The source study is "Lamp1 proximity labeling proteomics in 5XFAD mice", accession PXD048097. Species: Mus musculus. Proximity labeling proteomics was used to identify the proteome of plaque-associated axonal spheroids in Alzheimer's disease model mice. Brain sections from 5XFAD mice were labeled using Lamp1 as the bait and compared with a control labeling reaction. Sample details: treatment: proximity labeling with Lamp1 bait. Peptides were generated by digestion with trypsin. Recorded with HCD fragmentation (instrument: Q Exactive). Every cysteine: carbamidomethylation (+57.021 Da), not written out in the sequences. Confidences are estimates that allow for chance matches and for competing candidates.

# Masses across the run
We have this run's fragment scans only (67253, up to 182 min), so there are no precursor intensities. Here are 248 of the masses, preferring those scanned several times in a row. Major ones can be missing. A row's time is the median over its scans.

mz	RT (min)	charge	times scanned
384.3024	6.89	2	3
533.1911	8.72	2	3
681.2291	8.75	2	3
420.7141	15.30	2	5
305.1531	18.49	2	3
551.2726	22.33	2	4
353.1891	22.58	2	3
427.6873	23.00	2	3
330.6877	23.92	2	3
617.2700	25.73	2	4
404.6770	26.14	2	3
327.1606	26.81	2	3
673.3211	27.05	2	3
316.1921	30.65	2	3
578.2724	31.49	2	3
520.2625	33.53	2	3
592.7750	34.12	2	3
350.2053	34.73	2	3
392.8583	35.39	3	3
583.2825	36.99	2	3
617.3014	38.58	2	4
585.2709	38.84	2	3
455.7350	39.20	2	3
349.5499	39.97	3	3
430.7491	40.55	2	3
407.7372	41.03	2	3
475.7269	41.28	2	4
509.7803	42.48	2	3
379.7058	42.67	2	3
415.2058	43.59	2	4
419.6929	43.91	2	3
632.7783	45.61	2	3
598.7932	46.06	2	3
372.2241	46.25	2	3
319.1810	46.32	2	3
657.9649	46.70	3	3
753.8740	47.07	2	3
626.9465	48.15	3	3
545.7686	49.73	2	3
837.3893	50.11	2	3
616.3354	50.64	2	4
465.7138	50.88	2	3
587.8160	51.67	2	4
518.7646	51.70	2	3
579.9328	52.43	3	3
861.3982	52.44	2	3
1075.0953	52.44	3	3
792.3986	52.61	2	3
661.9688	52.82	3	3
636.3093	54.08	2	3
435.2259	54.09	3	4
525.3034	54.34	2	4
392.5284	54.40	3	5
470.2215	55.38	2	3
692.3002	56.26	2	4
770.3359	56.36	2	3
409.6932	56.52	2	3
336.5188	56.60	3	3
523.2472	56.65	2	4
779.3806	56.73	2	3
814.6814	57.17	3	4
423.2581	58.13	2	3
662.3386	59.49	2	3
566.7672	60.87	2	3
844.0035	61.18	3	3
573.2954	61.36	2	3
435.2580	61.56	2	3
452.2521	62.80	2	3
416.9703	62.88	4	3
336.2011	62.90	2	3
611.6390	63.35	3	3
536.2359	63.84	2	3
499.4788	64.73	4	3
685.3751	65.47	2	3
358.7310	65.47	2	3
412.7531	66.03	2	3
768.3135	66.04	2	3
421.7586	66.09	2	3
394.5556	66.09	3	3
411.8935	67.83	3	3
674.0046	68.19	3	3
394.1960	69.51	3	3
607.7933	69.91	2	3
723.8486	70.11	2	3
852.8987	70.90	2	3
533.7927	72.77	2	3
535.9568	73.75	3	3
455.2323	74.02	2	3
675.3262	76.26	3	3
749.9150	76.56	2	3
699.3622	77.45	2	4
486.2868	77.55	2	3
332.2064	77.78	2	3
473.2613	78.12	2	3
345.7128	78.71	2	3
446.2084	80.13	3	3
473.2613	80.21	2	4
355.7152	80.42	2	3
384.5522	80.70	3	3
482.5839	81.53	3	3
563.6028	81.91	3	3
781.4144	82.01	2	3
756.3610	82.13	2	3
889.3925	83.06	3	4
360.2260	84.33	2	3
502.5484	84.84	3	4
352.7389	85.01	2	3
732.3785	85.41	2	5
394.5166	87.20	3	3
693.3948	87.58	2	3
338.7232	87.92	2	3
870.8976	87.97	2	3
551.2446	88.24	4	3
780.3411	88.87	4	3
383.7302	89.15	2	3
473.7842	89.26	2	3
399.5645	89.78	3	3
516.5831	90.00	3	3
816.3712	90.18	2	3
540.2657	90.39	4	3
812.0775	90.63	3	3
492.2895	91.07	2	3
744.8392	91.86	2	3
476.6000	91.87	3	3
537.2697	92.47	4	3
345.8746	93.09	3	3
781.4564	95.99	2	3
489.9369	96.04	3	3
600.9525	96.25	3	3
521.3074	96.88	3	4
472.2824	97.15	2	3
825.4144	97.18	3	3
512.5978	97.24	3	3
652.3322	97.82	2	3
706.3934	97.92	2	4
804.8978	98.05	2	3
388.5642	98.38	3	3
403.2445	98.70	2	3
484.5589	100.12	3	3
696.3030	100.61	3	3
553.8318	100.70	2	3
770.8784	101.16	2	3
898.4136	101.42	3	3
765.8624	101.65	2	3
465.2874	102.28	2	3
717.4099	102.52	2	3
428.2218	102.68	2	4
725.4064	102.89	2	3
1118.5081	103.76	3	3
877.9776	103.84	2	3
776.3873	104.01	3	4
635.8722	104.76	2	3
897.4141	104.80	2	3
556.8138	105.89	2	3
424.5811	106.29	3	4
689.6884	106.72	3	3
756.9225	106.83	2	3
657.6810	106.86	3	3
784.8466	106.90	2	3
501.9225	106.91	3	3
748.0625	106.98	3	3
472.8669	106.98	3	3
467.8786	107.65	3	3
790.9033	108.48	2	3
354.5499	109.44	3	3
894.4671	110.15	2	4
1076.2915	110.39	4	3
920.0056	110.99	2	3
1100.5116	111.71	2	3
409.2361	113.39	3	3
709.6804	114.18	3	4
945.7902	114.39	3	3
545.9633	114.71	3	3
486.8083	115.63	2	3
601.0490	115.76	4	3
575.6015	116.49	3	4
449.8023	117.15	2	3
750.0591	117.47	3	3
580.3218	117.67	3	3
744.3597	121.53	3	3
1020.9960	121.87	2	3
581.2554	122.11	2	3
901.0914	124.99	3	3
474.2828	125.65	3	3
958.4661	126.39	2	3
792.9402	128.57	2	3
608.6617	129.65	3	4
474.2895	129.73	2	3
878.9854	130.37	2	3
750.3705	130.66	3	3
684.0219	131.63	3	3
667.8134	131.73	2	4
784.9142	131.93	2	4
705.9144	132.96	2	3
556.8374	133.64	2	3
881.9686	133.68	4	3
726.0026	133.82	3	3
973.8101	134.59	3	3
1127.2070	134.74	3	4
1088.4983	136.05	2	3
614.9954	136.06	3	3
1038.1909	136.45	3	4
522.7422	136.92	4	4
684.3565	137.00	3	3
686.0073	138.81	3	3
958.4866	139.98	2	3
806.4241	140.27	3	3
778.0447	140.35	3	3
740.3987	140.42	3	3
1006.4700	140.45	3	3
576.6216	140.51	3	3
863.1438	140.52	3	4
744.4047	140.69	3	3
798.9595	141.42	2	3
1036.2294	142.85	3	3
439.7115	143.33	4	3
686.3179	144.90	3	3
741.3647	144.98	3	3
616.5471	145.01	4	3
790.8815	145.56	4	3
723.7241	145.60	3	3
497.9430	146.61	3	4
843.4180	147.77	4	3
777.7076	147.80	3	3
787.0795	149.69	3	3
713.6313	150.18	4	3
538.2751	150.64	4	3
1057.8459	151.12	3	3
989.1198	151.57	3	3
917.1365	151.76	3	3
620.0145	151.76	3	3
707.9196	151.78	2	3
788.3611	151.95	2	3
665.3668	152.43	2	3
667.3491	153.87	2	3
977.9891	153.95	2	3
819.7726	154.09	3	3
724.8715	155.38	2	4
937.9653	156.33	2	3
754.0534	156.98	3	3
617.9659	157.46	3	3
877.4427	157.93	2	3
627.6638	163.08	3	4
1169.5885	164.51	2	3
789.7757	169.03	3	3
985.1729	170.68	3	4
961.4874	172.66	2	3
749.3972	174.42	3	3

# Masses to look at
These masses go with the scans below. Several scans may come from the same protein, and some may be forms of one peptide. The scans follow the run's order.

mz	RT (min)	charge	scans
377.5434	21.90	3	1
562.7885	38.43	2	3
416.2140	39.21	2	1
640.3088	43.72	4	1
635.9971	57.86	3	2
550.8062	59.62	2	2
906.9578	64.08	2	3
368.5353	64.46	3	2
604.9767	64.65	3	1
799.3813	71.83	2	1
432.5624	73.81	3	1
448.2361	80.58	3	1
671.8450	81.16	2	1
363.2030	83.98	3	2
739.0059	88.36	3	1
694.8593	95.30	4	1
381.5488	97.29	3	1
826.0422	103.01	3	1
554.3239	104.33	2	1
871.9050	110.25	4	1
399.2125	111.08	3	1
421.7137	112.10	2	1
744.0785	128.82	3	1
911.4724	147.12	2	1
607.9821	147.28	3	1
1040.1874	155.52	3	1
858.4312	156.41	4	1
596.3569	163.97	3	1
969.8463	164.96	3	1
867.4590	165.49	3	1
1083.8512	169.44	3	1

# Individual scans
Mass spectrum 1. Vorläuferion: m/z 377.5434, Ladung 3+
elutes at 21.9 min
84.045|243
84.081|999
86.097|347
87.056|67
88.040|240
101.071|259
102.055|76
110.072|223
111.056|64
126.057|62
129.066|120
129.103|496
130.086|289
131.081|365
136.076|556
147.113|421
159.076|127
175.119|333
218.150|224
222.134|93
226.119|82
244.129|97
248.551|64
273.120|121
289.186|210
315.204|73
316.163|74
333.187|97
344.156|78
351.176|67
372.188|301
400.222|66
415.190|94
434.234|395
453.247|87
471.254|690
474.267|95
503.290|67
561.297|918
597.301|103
Identified fragments: 147.113 y1 +K, 218.150 y2 +A, 289.186 y3 +A, 474.267 y5 +GQ, 561.297 y6 +S, 244.129 b2 +DK, 372.188 b3 +Q, 471.254 b4 +V, 129.103 y1-H2O, 130.086 y1-NH3, 400.222 y4-NH3, 226.119 b2-H2O, 453.247 b4-H2O, 88.040 a1, 273.120 int(SGQ), 344.156 int(SGQA), 84.045 imm Q-NH3, 84.081 imm K-NH3, 101.071 imm Q
Top hit: DKQVVSGQAAK (confidence 99%)

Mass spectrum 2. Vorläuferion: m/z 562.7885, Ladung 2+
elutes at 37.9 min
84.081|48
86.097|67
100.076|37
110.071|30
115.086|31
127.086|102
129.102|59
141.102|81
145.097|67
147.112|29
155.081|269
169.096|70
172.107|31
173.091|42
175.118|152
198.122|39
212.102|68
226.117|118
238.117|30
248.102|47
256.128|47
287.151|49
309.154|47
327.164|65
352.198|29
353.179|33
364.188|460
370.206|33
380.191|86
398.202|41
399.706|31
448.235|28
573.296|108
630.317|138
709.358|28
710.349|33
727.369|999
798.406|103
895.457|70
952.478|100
Identified fragments: 175.118 y1 +R, 573.296 y5, 630.317 y6 +G, 727.369 y7 +P, 364.188 y7^2, 798.406 y8 +A, 399.706 y8^2, 895.457 y9 +P, 448.235 y9^2, 952.478 y10 +G, 173.091 b2 +AT, 327.164 b4 +GP, 398.202 b5 +A, 709.358 y7-H2O, 710.349 y7-NH3, 155.081 b2-H2O, 212.102 b3-H2O, 309.154 b4-H2O, 380.191 b5-H2O, 145.097 a2, 370.206 a5, 141.102 int(PA-CO), 169.096 int(PA), 226.117 int(GPA), 238.117 int(TGP-H2O), 256.128 int(TGP)
Top hit: ATGPAPGPSVDR (confidence 99%)

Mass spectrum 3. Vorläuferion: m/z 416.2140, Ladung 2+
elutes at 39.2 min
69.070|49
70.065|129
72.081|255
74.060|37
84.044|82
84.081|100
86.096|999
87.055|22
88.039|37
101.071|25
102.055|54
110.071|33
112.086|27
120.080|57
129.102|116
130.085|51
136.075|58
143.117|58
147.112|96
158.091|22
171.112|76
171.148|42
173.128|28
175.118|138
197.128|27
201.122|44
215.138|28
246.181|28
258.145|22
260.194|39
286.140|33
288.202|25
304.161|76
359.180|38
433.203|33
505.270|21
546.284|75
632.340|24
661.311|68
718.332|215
Identified fragments: 175.118 y1 +R, 304.161 y2 +E, 433.203 y3 +E, 546.284 y4 +I, 661.311 y5 +D, 718.332 y6 +G, 171.112 b2 +IG, 286.140 b3 +D, 158.091 y1-NH3, 143.117 a2, 258.145 a3, 84.044 imm E-H2O, 86.096 imm L/I, 88.039 imm D, 102.055 imm E, 112.086 imm R-NH3
Top hit: IGDIEER (confidence 99%)

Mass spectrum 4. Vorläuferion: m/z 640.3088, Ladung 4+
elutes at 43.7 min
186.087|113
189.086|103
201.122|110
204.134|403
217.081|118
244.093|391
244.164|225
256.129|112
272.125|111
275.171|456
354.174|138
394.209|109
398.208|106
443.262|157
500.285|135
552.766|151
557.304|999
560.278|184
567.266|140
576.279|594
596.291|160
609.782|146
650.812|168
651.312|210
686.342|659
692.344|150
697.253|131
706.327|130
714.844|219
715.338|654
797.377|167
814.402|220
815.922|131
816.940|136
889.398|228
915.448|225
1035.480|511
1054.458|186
Identified fragments: 204.134 y2 +GK, 275.171 y3 +A, 443.262 y5 +PA, 500.285 y6 +G, 557.304 y7 +G, 686.342 y8 +E, 814.402 y9 +Q, 915.448 y10 +T, 217.081 b2 +SE, 1035.480 b9, 650.812 b12^2 +PPA, 714.844 b13^2 +Q, 797.377 y9-NH3, 706.327 b13-NH3^2, 189.086 a2, 244.093 int(EGG), 394.209 int(PPAQ), 651.312 b12^2 M+1
Top hit: SEGHEEK[Formyl]PLPPAQSQTQEGGPAAGK (confidence 45%); or S[Formyl]EGHEEKPLPPAQSQTQEGGPAAGK (confidence 15%); or [Formyl]-SEGHEEKPLPPAQSQTQEGGPAAGK (confidence 15%); or other (confidence 25%)
These differ only in where the modification sits.

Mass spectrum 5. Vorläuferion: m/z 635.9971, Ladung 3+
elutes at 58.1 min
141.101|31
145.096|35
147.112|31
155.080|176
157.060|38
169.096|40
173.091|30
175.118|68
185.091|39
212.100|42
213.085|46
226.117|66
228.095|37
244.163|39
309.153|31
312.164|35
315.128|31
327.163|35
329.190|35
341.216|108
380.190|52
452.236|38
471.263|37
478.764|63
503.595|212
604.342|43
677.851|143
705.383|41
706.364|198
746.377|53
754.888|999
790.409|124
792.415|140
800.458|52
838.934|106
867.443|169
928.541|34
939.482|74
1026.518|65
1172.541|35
Compared with scan 2, this peptide measures about 781.41 Da heavier. Recurring here: scan 2's b2, b4 and y1. Moved by the same mass, divided by the ion's charge: scan 2's y7^2 to 754.888 (y15^2 here), y8^2 to 790.409 (y16^2 here), y9^2 to 838.934 (y17^2 here).
Identified fragments: 175.118 y1 +R, 329.190 y3 +PG, 471.263 y5 +AA, 478.764 y9^2, 677.851 y13^2, 706.364 y14^2 +G, 754.888 y15^2 +P, 790.409 y16^2 +A, 838.934 y17^2 +P, 867.443 y18^2 +G, 173.091 b2 +AT, 327.163 b4 +GP, 312.164 y3-NH3, 746.377 y15-NH3^2, 155.080 b2-H2O, 212.100 b3-H2O, 309.153 b4-H2O, 380.190 b5-H2O, 145.096 a2, 141.101 int(PA-CO), 169.096 int(PA), 185.091 int(PS), 226.117 int(GPA)
Top hit: ATGPAPGPSVDRETVAAPGR (confidence 99%)
Probably mixed in: SSASFSTTAVSAR [z=2] - 705.383 y7, 792.415 y8, 939.482 y9, 1026.518 y10

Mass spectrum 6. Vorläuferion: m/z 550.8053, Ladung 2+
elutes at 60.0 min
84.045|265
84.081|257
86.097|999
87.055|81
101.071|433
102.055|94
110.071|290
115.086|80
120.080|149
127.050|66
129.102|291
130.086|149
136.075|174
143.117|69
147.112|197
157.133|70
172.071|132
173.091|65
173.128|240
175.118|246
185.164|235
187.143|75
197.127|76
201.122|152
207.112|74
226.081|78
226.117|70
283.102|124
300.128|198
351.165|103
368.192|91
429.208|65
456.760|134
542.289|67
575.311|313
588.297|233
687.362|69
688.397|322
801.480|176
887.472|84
Identified fragments: 147.112 y1 +K, 575.311 y5, 688.397 y6 +I, 801.480 y7 +L, 172.071 b2 +GN, 300.128 b3 +Q, 129.102 y1-H2O, 130.086 y1-NH3, 456.760 y8-NH3^2, 283.102 b3-NH3, 542.289 precursor-NH3^2, 429.208 int(ISNN), 84.045 imm Q-NH3, 84.081 imm K-NH3, 86.097 imm L/I, 87.055 imm N, 101.071 imm Q
Top hit: GNQLISNNIK (confidence 99%)

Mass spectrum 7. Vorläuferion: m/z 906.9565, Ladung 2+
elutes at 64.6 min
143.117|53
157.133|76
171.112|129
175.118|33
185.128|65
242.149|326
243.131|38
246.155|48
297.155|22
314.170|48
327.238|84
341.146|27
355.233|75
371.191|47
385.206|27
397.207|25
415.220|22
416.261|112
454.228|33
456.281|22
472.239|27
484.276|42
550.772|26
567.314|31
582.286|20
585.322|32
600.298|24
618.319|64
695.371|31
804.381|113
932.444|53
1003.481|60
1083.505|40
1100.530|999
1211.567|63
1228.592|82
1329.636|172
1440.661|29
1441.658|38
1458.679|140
Identified fragments: 175.118 y1 +R, 246.155 y2 +A, 416.261 y4 +AV, 618.319 y6 +SD, 804.381 y8 +GE, 932.444 y9 +Q, 1003.481 y10 +A, 1100.530 y11 +P, 550.772 y11^2, 1228.592 y12 +Q, 1329.636 y13 +T, 1458.679 y14 +E, 171.112 b2 +AV, 242.149 b3 +A, 355.233 b4 +I, 484.276 b5 +E, 585.322 b6 +T, 1083.505 y11-NH3, 1211.567 y12-NH3, 1440.661 y14-H2O, 1441.658 y14-NH3, 567.314 b6-H2O, 695.371 b7-H2O, 143.117 a2, 327.238 a4, 456.281 a5, 157.133 int(AI-CO), 185.128 int(AI), 243.131 int(IE), 297.155 int(QPA), 314.170 int(AIE), 415.220 int(AIET), 472.239 int(IETQ)
Top hit: AVAIETQPAQGESDAVAR (confidence 99%)

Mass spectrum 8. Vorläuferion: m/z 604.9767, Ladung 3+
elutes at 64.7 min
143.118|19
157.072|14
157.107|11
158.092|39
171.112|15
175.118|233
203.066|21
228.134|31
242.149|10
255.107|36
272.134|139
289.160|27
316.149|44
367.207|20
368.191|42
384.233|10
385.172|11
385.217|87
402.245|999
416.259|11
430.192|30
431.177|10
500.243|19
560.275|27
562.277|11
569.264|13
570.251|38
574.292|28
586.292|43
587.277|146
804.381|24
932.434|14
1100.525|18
Same neutral mass as scan 7, at another charge and at about the same time. Shared peaks include scan 7's b2, b3, y1, y4, y8, y9 and y11.
Identified fragments: 175.118 y1 +R, 416.259 y4 +AVA, 804.381 y8, 932.434 y9 +Q, 1100.525 y11 +PA, 171.112 b2 +AV, 242.149 b3 +A, 157.107 y1-H2O, 158.092 y1-NH3, 143.118 a2
Top hit: AVAIETQPAQGESDAVAR (confidence 90%)

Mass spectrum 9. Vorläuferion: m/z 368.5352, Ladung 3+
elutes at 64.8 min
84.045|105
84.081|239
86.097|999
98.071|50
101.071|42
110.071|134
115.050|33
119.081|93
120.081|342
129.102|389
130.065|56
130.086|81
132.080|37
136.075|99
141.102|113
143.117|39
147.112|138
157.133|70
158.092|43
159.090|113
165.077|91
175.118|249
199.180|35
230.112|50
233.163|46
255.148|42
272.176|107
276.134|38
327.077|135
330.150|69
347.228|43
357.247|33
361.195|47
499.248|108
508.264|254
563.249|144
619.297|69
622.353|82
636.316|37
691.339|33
Identified fragments: 147.112 y1 +K, 563.249 y5, 691.339 y6 +K, 129.102 y1-H2O, 130.086 y1-NH3, 499.248 y5-CH4SO, 272.176 a2, 84.081 imm K-NH3, 86.097 imm L/I, 159.090 imm W
Top hit: LWLKPDM[Oxidation]GK (confidence 90%)

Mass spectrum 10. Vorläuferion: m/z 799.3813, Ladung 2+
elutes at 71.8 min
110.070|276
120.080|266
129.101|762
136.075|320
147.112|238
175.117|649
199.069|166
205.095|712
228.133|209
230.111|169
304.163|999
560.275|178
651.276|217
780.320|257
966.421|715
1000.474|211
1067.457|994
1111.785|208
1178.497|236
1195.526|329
Identified fragments: 147.112 y1 +K, 651.276 y5, 780.320 y6 +E, 966.421 y8 +SV, 1067.457 y9 +T, 1195.526 y10 +Q, 205.095 b2 +FG, 304.163 b3 +V, 129.101 y1-H2O, 1178.497 y10-NH3, 228.133 int(VQ), 230.111 int(QT), 120.080 imm F
Top hit: FGVVQTSVEECSQK (confidence 99%)

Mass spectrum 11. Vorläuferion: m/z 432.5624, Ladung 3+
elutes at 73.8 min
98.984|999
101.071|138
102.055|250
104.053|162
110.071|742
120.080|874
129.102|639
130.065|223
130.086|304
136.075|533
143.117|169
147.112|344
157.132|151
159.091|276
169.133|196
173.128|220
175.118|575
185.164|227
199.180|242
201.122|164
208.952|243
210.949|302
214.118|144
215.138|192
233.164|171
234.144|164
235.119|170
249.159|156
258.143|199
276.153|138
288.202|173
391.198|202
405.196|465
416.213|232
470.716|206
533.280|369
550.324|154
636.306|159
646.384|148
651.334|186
Identified fragments: 147.112 y1 +K, 234.144 y2 +S, 235.119 b2 +HP, 129.102 y1-H2O, 130.086 y1-NH3, 201.122 y4-NH3^2, 110.071 imm H, 159.091 imm W
Top hit: HPWIAGDTALSK (confidence 90%)

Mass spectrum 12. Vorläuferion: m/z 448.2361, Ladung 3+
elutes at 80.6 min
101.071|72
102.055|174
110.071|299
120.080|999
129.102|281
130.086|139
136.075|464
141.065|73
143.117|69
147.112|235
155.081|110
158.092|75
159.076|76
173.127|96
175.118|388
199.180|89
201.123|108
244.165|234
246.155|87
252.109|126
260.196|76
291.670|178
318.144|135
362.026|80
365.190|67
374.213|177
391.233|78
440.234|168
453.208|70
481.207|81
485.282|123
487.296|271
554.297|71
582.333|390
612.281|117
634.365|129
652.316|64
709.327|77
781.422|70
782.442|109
Identified fragments: 175.118 y1 +R, 246.155 y2 +A, 374.213 y3 +Q, 487.296 y4 +L, 634.365 y5 +F, 252.109 b2 +HN, 365.190 b3 +L, 709.327 b6 +TNE, 158.092 y1-NH3, 101.071 imm Q, 102.055 imm E, 110.071 imm H, 120.080 imm F
Top hit: HNLTNEFLQAR (confidence 90%)

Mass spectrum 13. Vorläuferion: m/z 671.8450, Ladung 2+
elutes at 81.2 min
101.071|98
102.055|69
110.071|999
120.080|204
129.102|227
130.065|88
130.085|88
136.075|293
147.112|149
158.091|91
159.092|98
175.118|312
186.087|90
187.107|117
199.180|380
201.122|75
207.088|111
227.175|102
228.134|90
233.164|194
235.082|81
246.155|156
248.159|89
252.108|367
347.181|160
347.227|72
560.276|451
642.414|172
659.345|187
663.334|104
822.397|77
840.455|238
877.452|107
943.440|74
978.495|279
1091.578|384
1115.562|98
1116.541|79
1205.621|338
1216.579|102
The same neutral mass as scan 12, in a different charge state. The peaks in common include scan 12's b2, y1 and y2.
Identified fragments: 175.118 y1 +R, 246.155 y2 +A, 877.452 y7, 978.495 y8 +T, 1091.578 y9 +L, 1205.621 y10 +N, 252.108 b2 +HN, 158.091 y1-NH3, 235.082 b2-NH3, 347.181 b3-H2O, 663.334 precursor-NH3^2, 228.134 int(NL), 101.071 imm Q, 102.055 imm E, 110.071 imm H, 120.080 imm F
Top hit: HNLTNEFLQAR (confidence 99%)

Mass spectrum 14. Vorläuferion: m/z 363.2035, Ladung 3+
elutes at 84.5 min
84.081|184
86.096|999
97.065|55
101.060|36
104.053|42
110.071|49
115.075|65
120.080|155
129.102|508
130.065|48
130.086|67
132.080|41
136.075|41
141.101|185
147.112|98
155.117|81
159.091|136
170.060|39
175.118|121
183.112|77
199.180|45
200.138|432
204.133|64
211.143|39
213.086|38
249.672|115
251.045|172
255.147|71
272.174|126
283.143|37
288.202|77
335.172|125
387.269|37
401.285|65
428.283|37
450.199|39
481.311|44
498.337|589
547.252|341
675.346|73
Against scan 9, the neutral mass is about 16.00 Da lighter. The peaks in common include that scan's y1. Moved by the same mass: that scan's y5 to 547.252, y6 to 675.346.
Identified fragments: 147.112 y1 +K, 204.133 y2 +G, 335.172 y3 +M, 450.199 y4 +D, 547.252 y5 +P, 675.346 y6 +K, 129.102 y1-H2O, 130.086 y1-NH3, 272.174 a2, 84.081 imm K-NH3, 86.096 imm L/I, 104.053 imm M, 159.091 imm W
Top hit: LWLKPDMGK (confidence 99%)

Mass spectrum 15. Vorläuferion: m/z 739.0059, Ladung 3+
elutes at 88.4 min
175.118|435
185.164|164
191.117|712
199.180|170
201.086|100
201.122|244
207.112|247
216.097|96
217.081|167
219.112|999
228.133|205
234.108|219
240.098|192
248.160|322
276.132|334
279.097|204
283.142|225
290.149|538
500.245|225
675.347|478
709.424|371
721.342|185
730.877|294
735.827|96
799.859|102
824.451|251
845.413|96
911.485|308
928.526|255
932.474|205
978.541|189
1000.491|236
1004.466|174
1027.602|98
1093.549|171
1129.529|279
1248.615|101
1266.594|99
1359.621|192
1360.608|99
Identified fragments: 248.160 y2 +TK, 709.424 y6, 824.451 y7 +N[Deamidated], 911.485 y8 +S, 1359.621 y12, 219.112 b2 +FA, 290.149 b3 +A, 735.827 y13-NH3^2, 799.859 y14-NH3^2, 191.117 a2
Top hit: FAAYFQQGDM[Oxidation]ESN[Deamidated]GKYITK (confidence 90%)

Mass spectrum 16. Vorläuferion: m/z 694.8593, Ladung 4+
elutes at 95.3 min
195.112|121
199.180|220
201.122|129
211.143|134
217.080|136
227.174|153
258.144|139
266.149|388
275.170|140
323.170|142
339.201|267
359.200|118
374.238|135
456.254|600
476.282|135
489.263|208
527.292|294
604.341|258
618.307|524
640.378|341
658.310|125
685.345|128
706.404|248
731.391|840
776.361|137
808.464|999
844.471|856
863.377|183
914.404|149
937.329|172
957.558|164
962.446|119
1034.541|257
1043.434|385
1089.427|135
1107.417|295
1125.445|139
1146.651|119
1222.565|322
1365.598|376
Identified fragments: 359.200 y3 +PSR, 456.254 y4 +P, 527.292 y5 +A, 640.378 y6 +L, 808.464 y8 +PA, 1146.651 y11 +PLQ, 706.404 y14^2 +PPA, 1043.434 b10, 1365.598 b13 +PPQ, 266.149 int(APP), 323.170 int(PPQ), 339.201 int(PLQ), 476.282 int(PPAPL), 604.341 int(PPAPLQ)
Top hit: YSEATEHPGAPPQPPAPLQPALAPPSR (confidence 90%)

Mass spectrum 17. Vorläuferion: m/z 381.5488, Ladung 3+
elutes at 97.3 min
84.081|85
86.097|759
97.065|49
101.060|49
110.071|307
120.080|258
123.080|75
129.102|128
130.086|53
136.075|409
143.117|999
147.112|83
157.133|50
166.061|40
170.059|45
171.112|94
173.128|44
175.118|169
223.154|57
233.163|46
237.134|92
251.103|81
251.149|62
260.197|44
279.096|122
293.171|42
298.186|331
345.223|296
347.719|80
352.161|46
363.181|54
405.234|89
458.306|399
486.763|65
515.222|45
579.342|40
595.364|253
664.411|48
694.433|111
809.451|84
Identified fragments: 175.118 y1 +R, 345.223 y3 +GL, 458.306 y4 +I, 595.364 y5 +H, 298.186 y5^2, 694.433 y6 +V, 347.719 y6^2, 809.451 y7 +D, 405.234 y7^2, 486.763 y8^2 +Y, 171.112 b2 +GI, 143.117 a2, 223.154 int(HI-CO), 237.134 int(VH), 251.103 int(YD-CO), 251.149 int(HI), 279.096 int(YD), 352.161 int(DVH), 515.222 int(YDVH), 86.097 imm L/I, 110.071 imm H, 136.075 imm Y
Top hit: GIYDVHIGLR (confidence 99%)

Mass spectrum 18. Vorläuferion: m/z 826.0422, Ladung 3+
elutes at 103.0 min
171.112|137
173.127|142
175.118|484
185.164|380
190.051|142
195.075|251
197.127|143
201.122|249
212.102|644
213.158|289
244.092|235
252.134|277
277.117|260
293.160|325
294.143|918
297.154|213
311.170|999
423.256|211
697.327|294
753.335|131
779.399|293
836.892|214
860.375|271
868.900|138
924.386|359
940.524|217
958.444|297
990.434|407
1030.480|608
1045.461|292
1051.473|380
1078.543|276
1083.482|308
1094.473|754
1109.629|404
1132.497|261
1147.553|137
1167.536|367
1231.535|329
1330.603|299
Identified fragments: 175.118 y1 +R, 924.386 y7, 1094.473 y9 +GI, 1231.535 y10 +H, 868.900 y14^2, 990.434 y16^2 +NE, 1083.482 y17^2 +W, 212.102 b2 +NP, 311.170 b3 +V, 1030.480 y9-CH4SO, 1167.536 y10-CH4SO, 1330.603 y11-CH4SO, 836.892 y14-CH4SO^2, 860.375 y14-NH3^2, 958.444 y16-CH4SO^2, 1051.473 y17-CH4SO^2, 195.075 b2-NH3, 293.160 b3-H2O, 294.143 b3-NH3, 171.112 int(GI), 197.127 int(PV), 244.092 int(NE)
Top hit: NPVWNETLQYHGITEEDM[Oxidation]QR (confidence 90%)

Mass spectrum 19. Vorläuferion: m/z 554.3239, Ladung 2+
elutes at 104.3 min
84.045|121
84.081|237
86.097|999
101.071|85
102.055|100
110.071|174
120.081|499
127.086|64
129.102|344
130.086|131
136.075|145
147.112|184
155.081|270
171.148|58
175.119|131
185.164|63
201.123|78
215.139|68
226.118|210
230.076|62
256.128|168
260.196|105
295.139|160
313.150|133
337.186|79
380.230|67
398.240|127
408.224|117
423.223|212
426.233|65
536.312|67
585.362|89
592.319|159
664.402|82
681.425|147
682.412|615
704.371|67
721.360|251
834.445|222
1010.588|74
Identified fragments: -
Top hit: none found

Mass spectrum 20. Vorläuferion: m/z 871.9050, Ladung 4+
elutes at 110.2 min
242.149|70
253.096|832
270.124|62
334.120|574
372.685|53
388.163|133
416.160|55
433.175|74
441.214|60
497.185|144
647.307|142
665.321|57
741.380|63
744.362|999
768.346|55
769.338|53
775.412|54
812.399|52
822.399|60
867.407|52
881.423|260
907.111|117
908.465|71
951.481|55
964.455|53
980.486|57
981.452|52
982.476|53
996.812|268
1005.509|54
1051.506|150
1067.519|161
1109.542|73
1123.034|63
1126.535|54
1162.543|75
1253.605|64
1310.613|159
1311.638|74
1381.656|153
Identified fragments: 647.307 y6, 744.362 y7 +P, 372.685 y7^2, 881.423 y8 +H, 441.214 y8^2, 980.486 y9 +V, 1067.519 y10 +S, 1253.605 y11 +W, 1310.613 y12 +G, 1381.656 y13 +A, 1162.543 y21^2, 907.111 y25^3, 964.455 y27^3 +GD, 996.812 y28^3 +P, 334.120 b2 +WM[Oxidation], 497.185 b3 +Y, 270.124 b2-CH4SO, 867.407 precursor-H2O^4, 242.149 int(LQ)
Top hit: WM[Oxidation]YPGDGPLQSNDKEQLQAGWSVHPGAQTDR (confidence 90%)

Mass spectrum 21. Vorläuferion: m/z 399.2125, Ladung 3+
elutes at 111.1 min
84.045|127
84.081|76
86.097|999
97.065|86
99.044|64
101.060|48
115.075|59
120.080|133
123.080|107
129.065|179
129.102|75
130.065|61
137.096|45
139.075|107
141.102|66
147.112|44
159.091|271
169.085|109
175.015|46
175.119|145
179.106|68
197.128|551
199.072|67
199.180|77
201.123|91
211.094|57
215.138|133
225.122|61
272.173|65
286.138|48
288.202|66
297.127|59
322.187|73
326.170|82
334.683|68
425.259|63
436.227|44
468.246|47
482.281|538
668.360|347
Identified fragments: 175.119 y1 +R, 288.202 y2 +L, 425.259 y3 +H, 482.281 y4 +G, 668.360 y5 +W, 334.683 y5^2, 326.170 y5-NH3^2, 468.246 y8-H2O^2, 225.122 b2-H2O, 215.138 a2, 286.138 int(IGD), 84.045 imm E-H2O, 86.097 imm L/I, 159.091 imm W
Top hit: EIGDLWGHLR (confidence 99%)

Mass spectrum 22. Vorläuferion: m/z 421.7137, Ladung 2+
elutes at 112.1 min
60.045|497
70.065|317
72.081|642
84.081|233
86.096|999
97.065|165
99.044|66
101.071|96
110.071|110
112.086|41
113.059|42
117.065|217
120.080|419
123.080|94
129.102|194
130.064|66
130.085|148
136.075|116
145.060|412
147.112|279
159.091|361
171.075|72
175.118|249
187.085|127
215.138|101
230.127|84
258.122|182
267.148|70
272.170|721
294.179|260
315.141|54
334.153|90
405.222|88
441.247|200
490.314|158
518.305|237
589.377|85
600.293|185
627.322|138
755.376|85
Identified fragments: 147.112 y1 +K, 294.179 y2 +F, 441.247 y3 +F, 627.322 y4 +W, 755.376 y6 +GA, 145.060 b2 +SG, 129.102 y1-H2O, 130.085 y1-NH3, 60.045 a1, 117.065 a2, 315.141 int(GAW), 84.081 imm K-NH3, 120.080 imm F, 159.091 imm W
Top hit: SGAWFFK (confidence 99%)

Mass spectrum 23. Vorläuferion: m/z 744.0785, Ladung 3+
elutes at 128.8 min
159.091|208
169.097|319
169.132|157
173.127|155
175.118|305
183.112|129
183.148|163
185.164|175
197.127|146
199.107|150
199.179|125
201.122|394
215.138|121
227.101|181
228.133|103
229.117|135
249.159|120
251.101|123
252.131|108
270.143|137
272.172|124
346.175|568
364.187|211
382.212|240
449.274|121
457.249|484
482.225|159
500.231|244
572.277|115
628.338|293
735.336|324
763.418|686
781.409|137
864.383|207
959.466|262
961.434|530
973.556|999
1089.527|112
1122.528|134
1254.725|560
Identified fragments: 175.118 y1 +R, 272.172 y2 +P, 763.418 y7, 382.212 y7^2, 973.556 y9 +PI, 1254.725 y12 +PAL, 201.122 b2 +LS, 364.187 b3 +Y, 228.133 y4-NH3^2, 183.112 b2-H2O, 346.175 b3-H2O, 173.127 a2, 169.097 int(PA), 199.107 int(EP-CO), 227.101 int(EP), 251.101 int(SY), 252.131 int(PAT-H2O), 270.143 int(PAT), 500.231 int(PATTE)
Top hit: LSYLPATTEPALPIPGHSLPR (confidence 90%)

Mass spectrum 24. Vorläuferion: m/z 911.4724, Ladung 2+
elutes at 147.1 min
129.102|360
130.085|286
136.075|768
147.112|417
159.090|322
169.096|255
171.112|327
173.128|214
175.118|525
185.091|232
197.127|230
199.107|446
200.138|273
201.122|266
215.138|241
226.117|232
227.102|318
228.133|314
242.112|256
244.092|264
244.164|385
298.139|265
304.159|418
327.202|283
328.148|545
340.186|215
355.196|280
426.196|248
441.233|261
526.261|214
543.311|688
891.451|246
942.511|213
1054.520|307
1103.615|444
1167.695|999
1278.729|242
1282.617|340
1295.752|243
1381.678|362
Identified fragments: 147.112 y1 +K, 543.311 y5, 891.451 y8 +SNF, 1054.520 y9 +Y, 1282.617 y11 +DL, 1381.678 y12 +V, 199.107 b2 +TP, 328.148 b3 +E, 441.233 b4 +I, 129.102 y1-H2O, 130.085 y1-NH3, 171.112 a2, 340.186 int(PEI), 136.075 imm Y
Top hit: TPEIVDLYSNFPIGEK (confidence 90%)

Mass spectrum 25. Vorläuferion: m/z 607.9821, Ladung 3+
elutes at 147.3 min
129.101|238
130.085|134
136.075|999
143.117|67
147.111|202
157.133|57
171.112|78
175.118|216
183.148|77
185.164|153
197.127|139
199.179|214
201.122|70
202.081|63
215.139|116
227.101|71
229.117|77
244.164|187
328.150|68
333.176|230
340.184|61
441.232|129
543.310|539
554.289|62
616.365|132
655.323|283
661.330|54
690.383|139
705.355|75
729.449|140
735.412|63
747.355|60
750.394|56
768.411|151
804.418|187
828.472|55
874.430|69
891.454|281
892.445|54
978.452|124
The same neutral mass as scan 24, in a different charge state and at about the same time. The peaks in common include that scan's b3, b4, y1, y5 and y8.
Identified fragments: 147.111 y1 +K, 333.176 y3 +GE, 543.310 y5 +PI, 690.383 y6 +F, 804.418 y7 +N, 891.454 y8 +S, 328.150 b3 +TPE, 441.232 b4 +I, 655.323 b6 +VD, 768.411 b7 +L, 129.101 y1-H2O, 130.085 y1-NH3, 874.430 y8-NH3, 750.394 b7-H2O, 171.112 a2, 201.122 int(DL-CO), 202.081 int(SN), 227.101 int(PE), 229.117 int(DL), 340.184 int(PEI), 136.075 imm Y
Top hit: TPEIVDLYSNFPIGEK (confidence 99%)

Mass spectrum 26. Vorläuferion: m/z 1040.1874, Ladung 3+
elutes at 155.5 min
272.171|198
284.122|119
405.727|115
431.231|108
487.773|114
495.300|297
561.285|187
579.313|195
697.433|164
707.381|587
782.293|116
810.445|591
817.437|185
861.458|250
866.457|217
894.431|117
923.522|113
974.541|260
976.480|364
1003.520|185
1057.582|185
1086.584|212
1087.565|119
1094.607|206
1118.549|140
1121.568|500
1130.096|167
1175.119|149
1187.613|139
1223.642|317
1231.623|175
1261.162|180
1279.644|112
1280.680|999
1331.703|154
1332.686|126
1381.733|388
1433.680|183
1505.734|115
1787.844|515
Identified fragments: 817.437 y8, 1003.520 y9 +W, 1118.549 y10 +D, 1231.623 y11 +L, 1433.680 y13 +SD, 1787.844 y17, 894.431 y17^2, 495.300 b4, 707.381 b6 +PD, 861.458 b8 +PG, 431.231 b8^2, 974.541 b9 +L, 487.773 b9^2, 1121.568 b10 +M[Oxidation], 561.285 b10^2, 1331.703 b12 +PL, 1057.582 b10-CH4SO, 284.122 int(PDA)
Top hit: RQPIPDPGLM[Oxidation]PLPDAASDLDWSNLVDAAK (confidence 90%)
Probably mixed in: YADDSFTPAFVSTVGIDFK [z=2] - 579.313 y5, 866.457 y8, 1280.680 y12, 1381.733 y13

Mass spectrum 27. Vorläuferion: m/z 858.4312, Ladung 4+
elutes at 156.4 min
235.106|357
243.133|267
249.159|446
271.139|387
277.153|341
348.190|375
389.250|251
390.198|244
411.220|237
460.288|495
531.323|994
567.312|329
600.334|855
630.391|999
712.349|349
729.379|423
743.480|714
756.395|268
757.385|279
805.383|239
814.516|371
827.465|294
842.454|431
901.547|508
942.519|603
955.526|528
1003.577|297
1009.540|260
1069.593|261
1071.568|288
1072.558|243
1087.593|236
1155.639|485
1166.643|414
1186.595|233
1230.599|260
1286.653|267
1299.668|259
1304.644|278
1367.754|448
Identified fragments: 389.250 y3 +LTR, 460.288 y4 +A, 531.323 y5 +A, 630.391 y6 +V, 743.480 y7 +L, 814.516 y8 +A, 901.547 y9 +S, 1087.593 y11 +DA, 271.139 b3 +AQA, 756.395 b8, 1069.593 y11-H2O, 1286.653 y13-NH3
Top hit: AQAALDSVSGLEQGHTQYLASSEDASALVAALTR (confidence 90%)
Probably mixed in: YIAIASTTVETAEPEKEVEPALELLEPIDQK [z=4] - 277.153 b2, 348.190 b3, 390.198 y3, 600.334 y5, 729.379 y6

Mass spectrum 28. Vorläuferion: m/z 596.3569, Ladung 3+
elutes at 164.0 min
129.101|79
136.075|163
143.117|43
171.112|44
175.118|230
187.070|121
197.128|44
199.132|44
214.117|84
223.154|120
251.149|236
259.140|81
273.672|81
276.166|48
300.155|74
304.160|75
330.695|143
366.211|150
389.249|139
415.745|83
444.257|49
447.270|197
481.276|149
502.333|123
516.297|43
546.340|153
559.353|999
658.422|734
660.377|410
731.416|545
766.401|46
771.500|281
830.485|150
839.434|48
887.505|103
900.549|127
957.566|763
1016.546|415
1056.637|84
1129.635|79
Identified fragments: 175.118 y1 +R, 276.166 y2 +T, 389.249 y3 +I, 502.333 y4 +I, 559.353 y5 +G, 658.422 y6 +V, 771.500 y7 +I, 900.549 y8 +E, 957.566 y9 +G, 1056.637 y10 +V, 251.149 b2 +HL, 447.270 b4 +PV, 546.340 b5 +V, 273.672 b5^2, 660.377 b6 +N, 330.695 b6^2, 731.416 b7 +A, 366.211 b7^2, 830.485 b8 +V, 415.745 b8^2, 887.505 b9 +G, 444.257 b9^2, 1016.546 b10 +E, 1129.635 b11 +I, 259.140 y2-NH3, 223.154 a2, 143.117 int(AV-CO), 171.112 int(AV), 187.070 int(GE), 197.128 int(PV), 214.117 int(VN), 300.155 int(GEI), 481.276 int(PVVNA)
Top hit: HLPVVNAVGEIVGIITR (confidence 99%)

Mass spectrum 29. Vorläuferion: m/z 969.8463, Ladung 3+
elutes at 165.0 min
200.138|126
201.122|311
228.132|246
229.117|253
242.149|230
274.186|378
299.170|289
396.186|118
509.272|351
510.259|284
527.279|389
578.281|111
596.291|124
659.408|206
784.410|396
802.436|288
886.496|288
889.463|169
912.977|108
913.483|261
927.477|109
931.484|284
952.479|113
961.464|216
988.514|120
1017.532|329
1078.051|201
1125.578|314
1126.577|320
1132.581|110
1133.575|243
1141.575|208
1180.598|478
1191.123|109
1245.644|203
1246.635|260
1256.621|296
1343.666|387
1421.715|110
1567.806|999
Identified fragments: 659.408 y6, 889.463 y8 +DD, 988.514 y9 +V, 1125.578 y10 +H, 1256.621 y11 +M, 1567.806 y14 +PTI, 784.410 y14^2, 912.977 y17^2 +GSL, 1141.575 y21^2, 1191.123 y22^2 +V, 229.117 b2 +EV, 527.279 b5 +ANL, 1132.581 y21-H2O^2, 396.186 b4-H2O, 509.272 b5-H2O, 510.259 b5-NH3, 952.479 b9-H2O, 201.122 a2, 200.138 int(NL-CO), 228.132 int(NL), 242.149 int(LQ), 299.170 int(ANL), 1126.577 y10 M+1
Top hit: EVANLVQDTLGSLPTIMHVDDSLQAIK (confidence 90%)

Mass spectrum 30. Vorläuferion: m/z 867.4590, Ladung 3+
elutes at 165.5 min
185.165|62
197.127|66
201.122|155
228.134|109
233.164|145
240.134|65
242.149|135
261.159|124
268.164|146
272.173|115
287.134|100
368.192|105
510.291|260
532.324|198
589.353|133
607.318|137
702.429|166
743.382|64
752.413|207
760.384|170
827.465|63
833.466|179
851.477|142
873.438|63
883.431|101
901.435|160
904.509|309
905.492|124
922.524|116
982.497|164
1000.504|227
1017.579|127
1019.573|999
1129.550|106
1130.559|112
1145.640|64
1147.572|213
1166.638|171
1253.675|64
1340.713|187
Identified fragments: 589.353 y5, 752.413 y6 +Y, 851.477 y7 +V, 922.524 y8 +A, 1019.573 y9 +P, 510.291 y9^2, 1166.638 y10 +F, 1253.675 y11 +S, 1340.713 y12 +S, 287.134 b4, 901.435 b10, 1000.504 b11 +V, 1147.572 b12 +F, 904.509 y8-H2O, 905.492 y8-NH3, 883.431 b10-H2O, 982.497 b11-H2O, 873.438 a10, 201.122 int(LS), 233.164 int(FL-CO), 242.149 int(GAL), 261.159 int(FL), 268.164 int(PAV)
Top hit: GTGALSQSQAVFLSSFPAVYSELLK (confidence 99%)

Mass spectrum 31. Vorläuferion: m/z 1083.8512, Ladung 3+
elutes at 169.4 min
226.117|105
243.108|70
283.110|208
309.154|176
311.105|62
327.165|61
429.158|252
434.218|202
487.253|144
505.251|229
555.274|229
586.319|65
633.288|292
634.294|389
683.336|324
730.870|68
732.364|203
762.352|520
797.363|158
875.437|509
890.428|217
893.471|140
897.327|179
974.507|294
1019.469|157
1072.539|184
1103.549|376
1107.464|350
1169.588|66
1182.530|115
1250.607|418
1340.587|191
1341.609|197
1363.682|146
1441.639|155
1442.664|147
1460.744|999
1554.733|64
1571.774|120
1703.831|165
Identified fragments: 434.218 y3 +MQR, 505.251 y4 +A, 634.294 y5 +E, 762.352 y6 +Q, 875.437 y7 +I, 974.507 y8 +V, 1103.549 y9 +E, 1250.607 y10 +F, 1363.682 y11 +L, 1460.744 y12 +P, 730.870 y12^2, 1703.831 y14 +DQ, 311.105 b2 +M[Oxidation]Y, 897.327 b8, 1107.464 b10 +PL, 1571.774 y13-NH3, 283.110 a2, 226.117 int(QP), 327.165 int(PAGT), 429.158 int(PTDD), 487.253 int(PLFE), 555.274 int(PAGTLD), 586.319 int(PLFEV)
Top hit: M[Oxidation]YPTDDSAPLPAGTLDQPLFEVIQEAMQR (confidence 99%)

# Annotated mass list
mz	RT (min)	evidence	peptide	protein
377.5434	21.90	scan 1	DKQVVSGQAAK	Map6
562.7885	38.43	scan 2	ATGPAPGPSVDR	Map6
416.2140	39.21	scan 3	IGDIEER	Rph3a
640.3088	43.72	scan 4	SEGHEEK[Formyl]PLPPAQSQTQEGGPAAGK (only a guess)	Map6, if the peptide is right
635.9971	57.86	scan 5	ATGPAPGPSVDRETVAAPGR	Map6
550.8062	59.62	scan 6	GNQLISNNIK	Clcn6
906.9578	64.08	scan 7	AVAIETQPAQGESDAVAR	Map6
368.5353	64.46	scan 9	LWLKPDM[Oxidation]GK	Rph3a
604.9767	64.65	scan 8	AVAIETQPAQGESDAVAR	Map6
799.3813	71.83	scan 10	FGVVQTSVEECSQK	Clcn6
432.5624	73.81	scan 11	HPWIAGDTALSK	Camk1d
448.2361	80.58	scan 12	HNLTNEFLQAR	Clcn6
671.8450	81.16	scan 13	HNLTNEFLQAR	Clcn6
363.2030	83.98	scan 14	LWLKPDMGK	Rph3a
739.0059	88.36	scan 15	FAAYFQQGDM[Oxidation]ESN[Deamidated]GKYITK	Gpi
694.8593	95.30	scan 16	YSEATEHPGAPPQPPAPLQPALAPPSR	Map6
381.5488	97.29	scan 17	GIYDVHIGLR	Clcn6
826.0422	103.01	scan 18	NPVWNETLQYHGITEEDM[Oxidation]QR	Rph3a
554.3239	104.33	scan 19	not assigned	-
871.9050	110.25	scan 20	WM[Oxidation]YPGDGPLQSNDKEQLQAGWSVHPGAQTDR	Rph3a
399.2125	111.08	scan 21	EIGDLWGHLR	Hip1r
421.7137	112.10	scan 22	SGAWFFK	Rph3a
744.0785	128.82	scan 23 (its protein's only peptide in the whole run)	LSYLPATTEPALPIPGHSLPR	Sphk2 (rests on one peptide)
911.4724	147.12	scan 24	TPEIVDLYSNFPIGEK	Gak
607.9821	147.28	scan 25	TPEIVDLYSNFPIGEK	Gak
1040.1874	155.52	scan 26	RQPIPDPGLM[Oxidation]PLPDAASDLDWSNLVDAAK	Sipa1l1
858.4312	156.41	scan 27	AQAALDSVSGLEQGHTQYLASSEDASALVAALTR	Hip1r
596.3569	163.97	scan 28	HLPVVNAVGEIVGIITR	Clcn6
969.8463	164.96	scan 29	EVANLVQDTLGSLPTIMHVDDSLQAIK	Dock4
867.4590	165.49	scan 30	GTGALSQSQAVFLSSFPAVYSELLK	Dock4
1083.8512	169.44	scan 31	M[Oxidation]YPTDDSAPLPAGTLDQPLFEVIQEAMQR	Agl

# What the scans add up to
- Scans 1, 2, 5, 7, 8 and 16: 5 peptides of Microtubule-associated protein 6 (Map6, Q7TSJ2). These scans cover residues 33-97 and 528-538 of its 906 residues. Scan 4 may belong here too.
- Scans 3, 9, 14, 18, 20 and 22: 5 peptides of Rabphilin-3A (Rph3a, P47708). These scans cover residues 9-39, 150-156, 443-462, 532-538 and 579-587 of its 681 residues.
- Scans 6, 10, 12, 13, 17 and 28: 5 peptides of H(+)/Cl(-) exchange transporter 6 (Clcn6, O35454). These scans cover residues 110-123, 575-584, 650-659 and 835-862 of its 870 residues.
- Scans 21 and 27: 2 peptides of Huntingtin-interacting protein 1-related protein (Hip1r, Q9JKY5). These scans cover residues 114-123 and 661-694 of its 1068 residues.
- Scans 29 and 30: 2 peptides of Dedicator of cytokinesis protein 4 (Dock4, P59764). These scans cover residues 752-776 and 782-808 of its 1978 residues.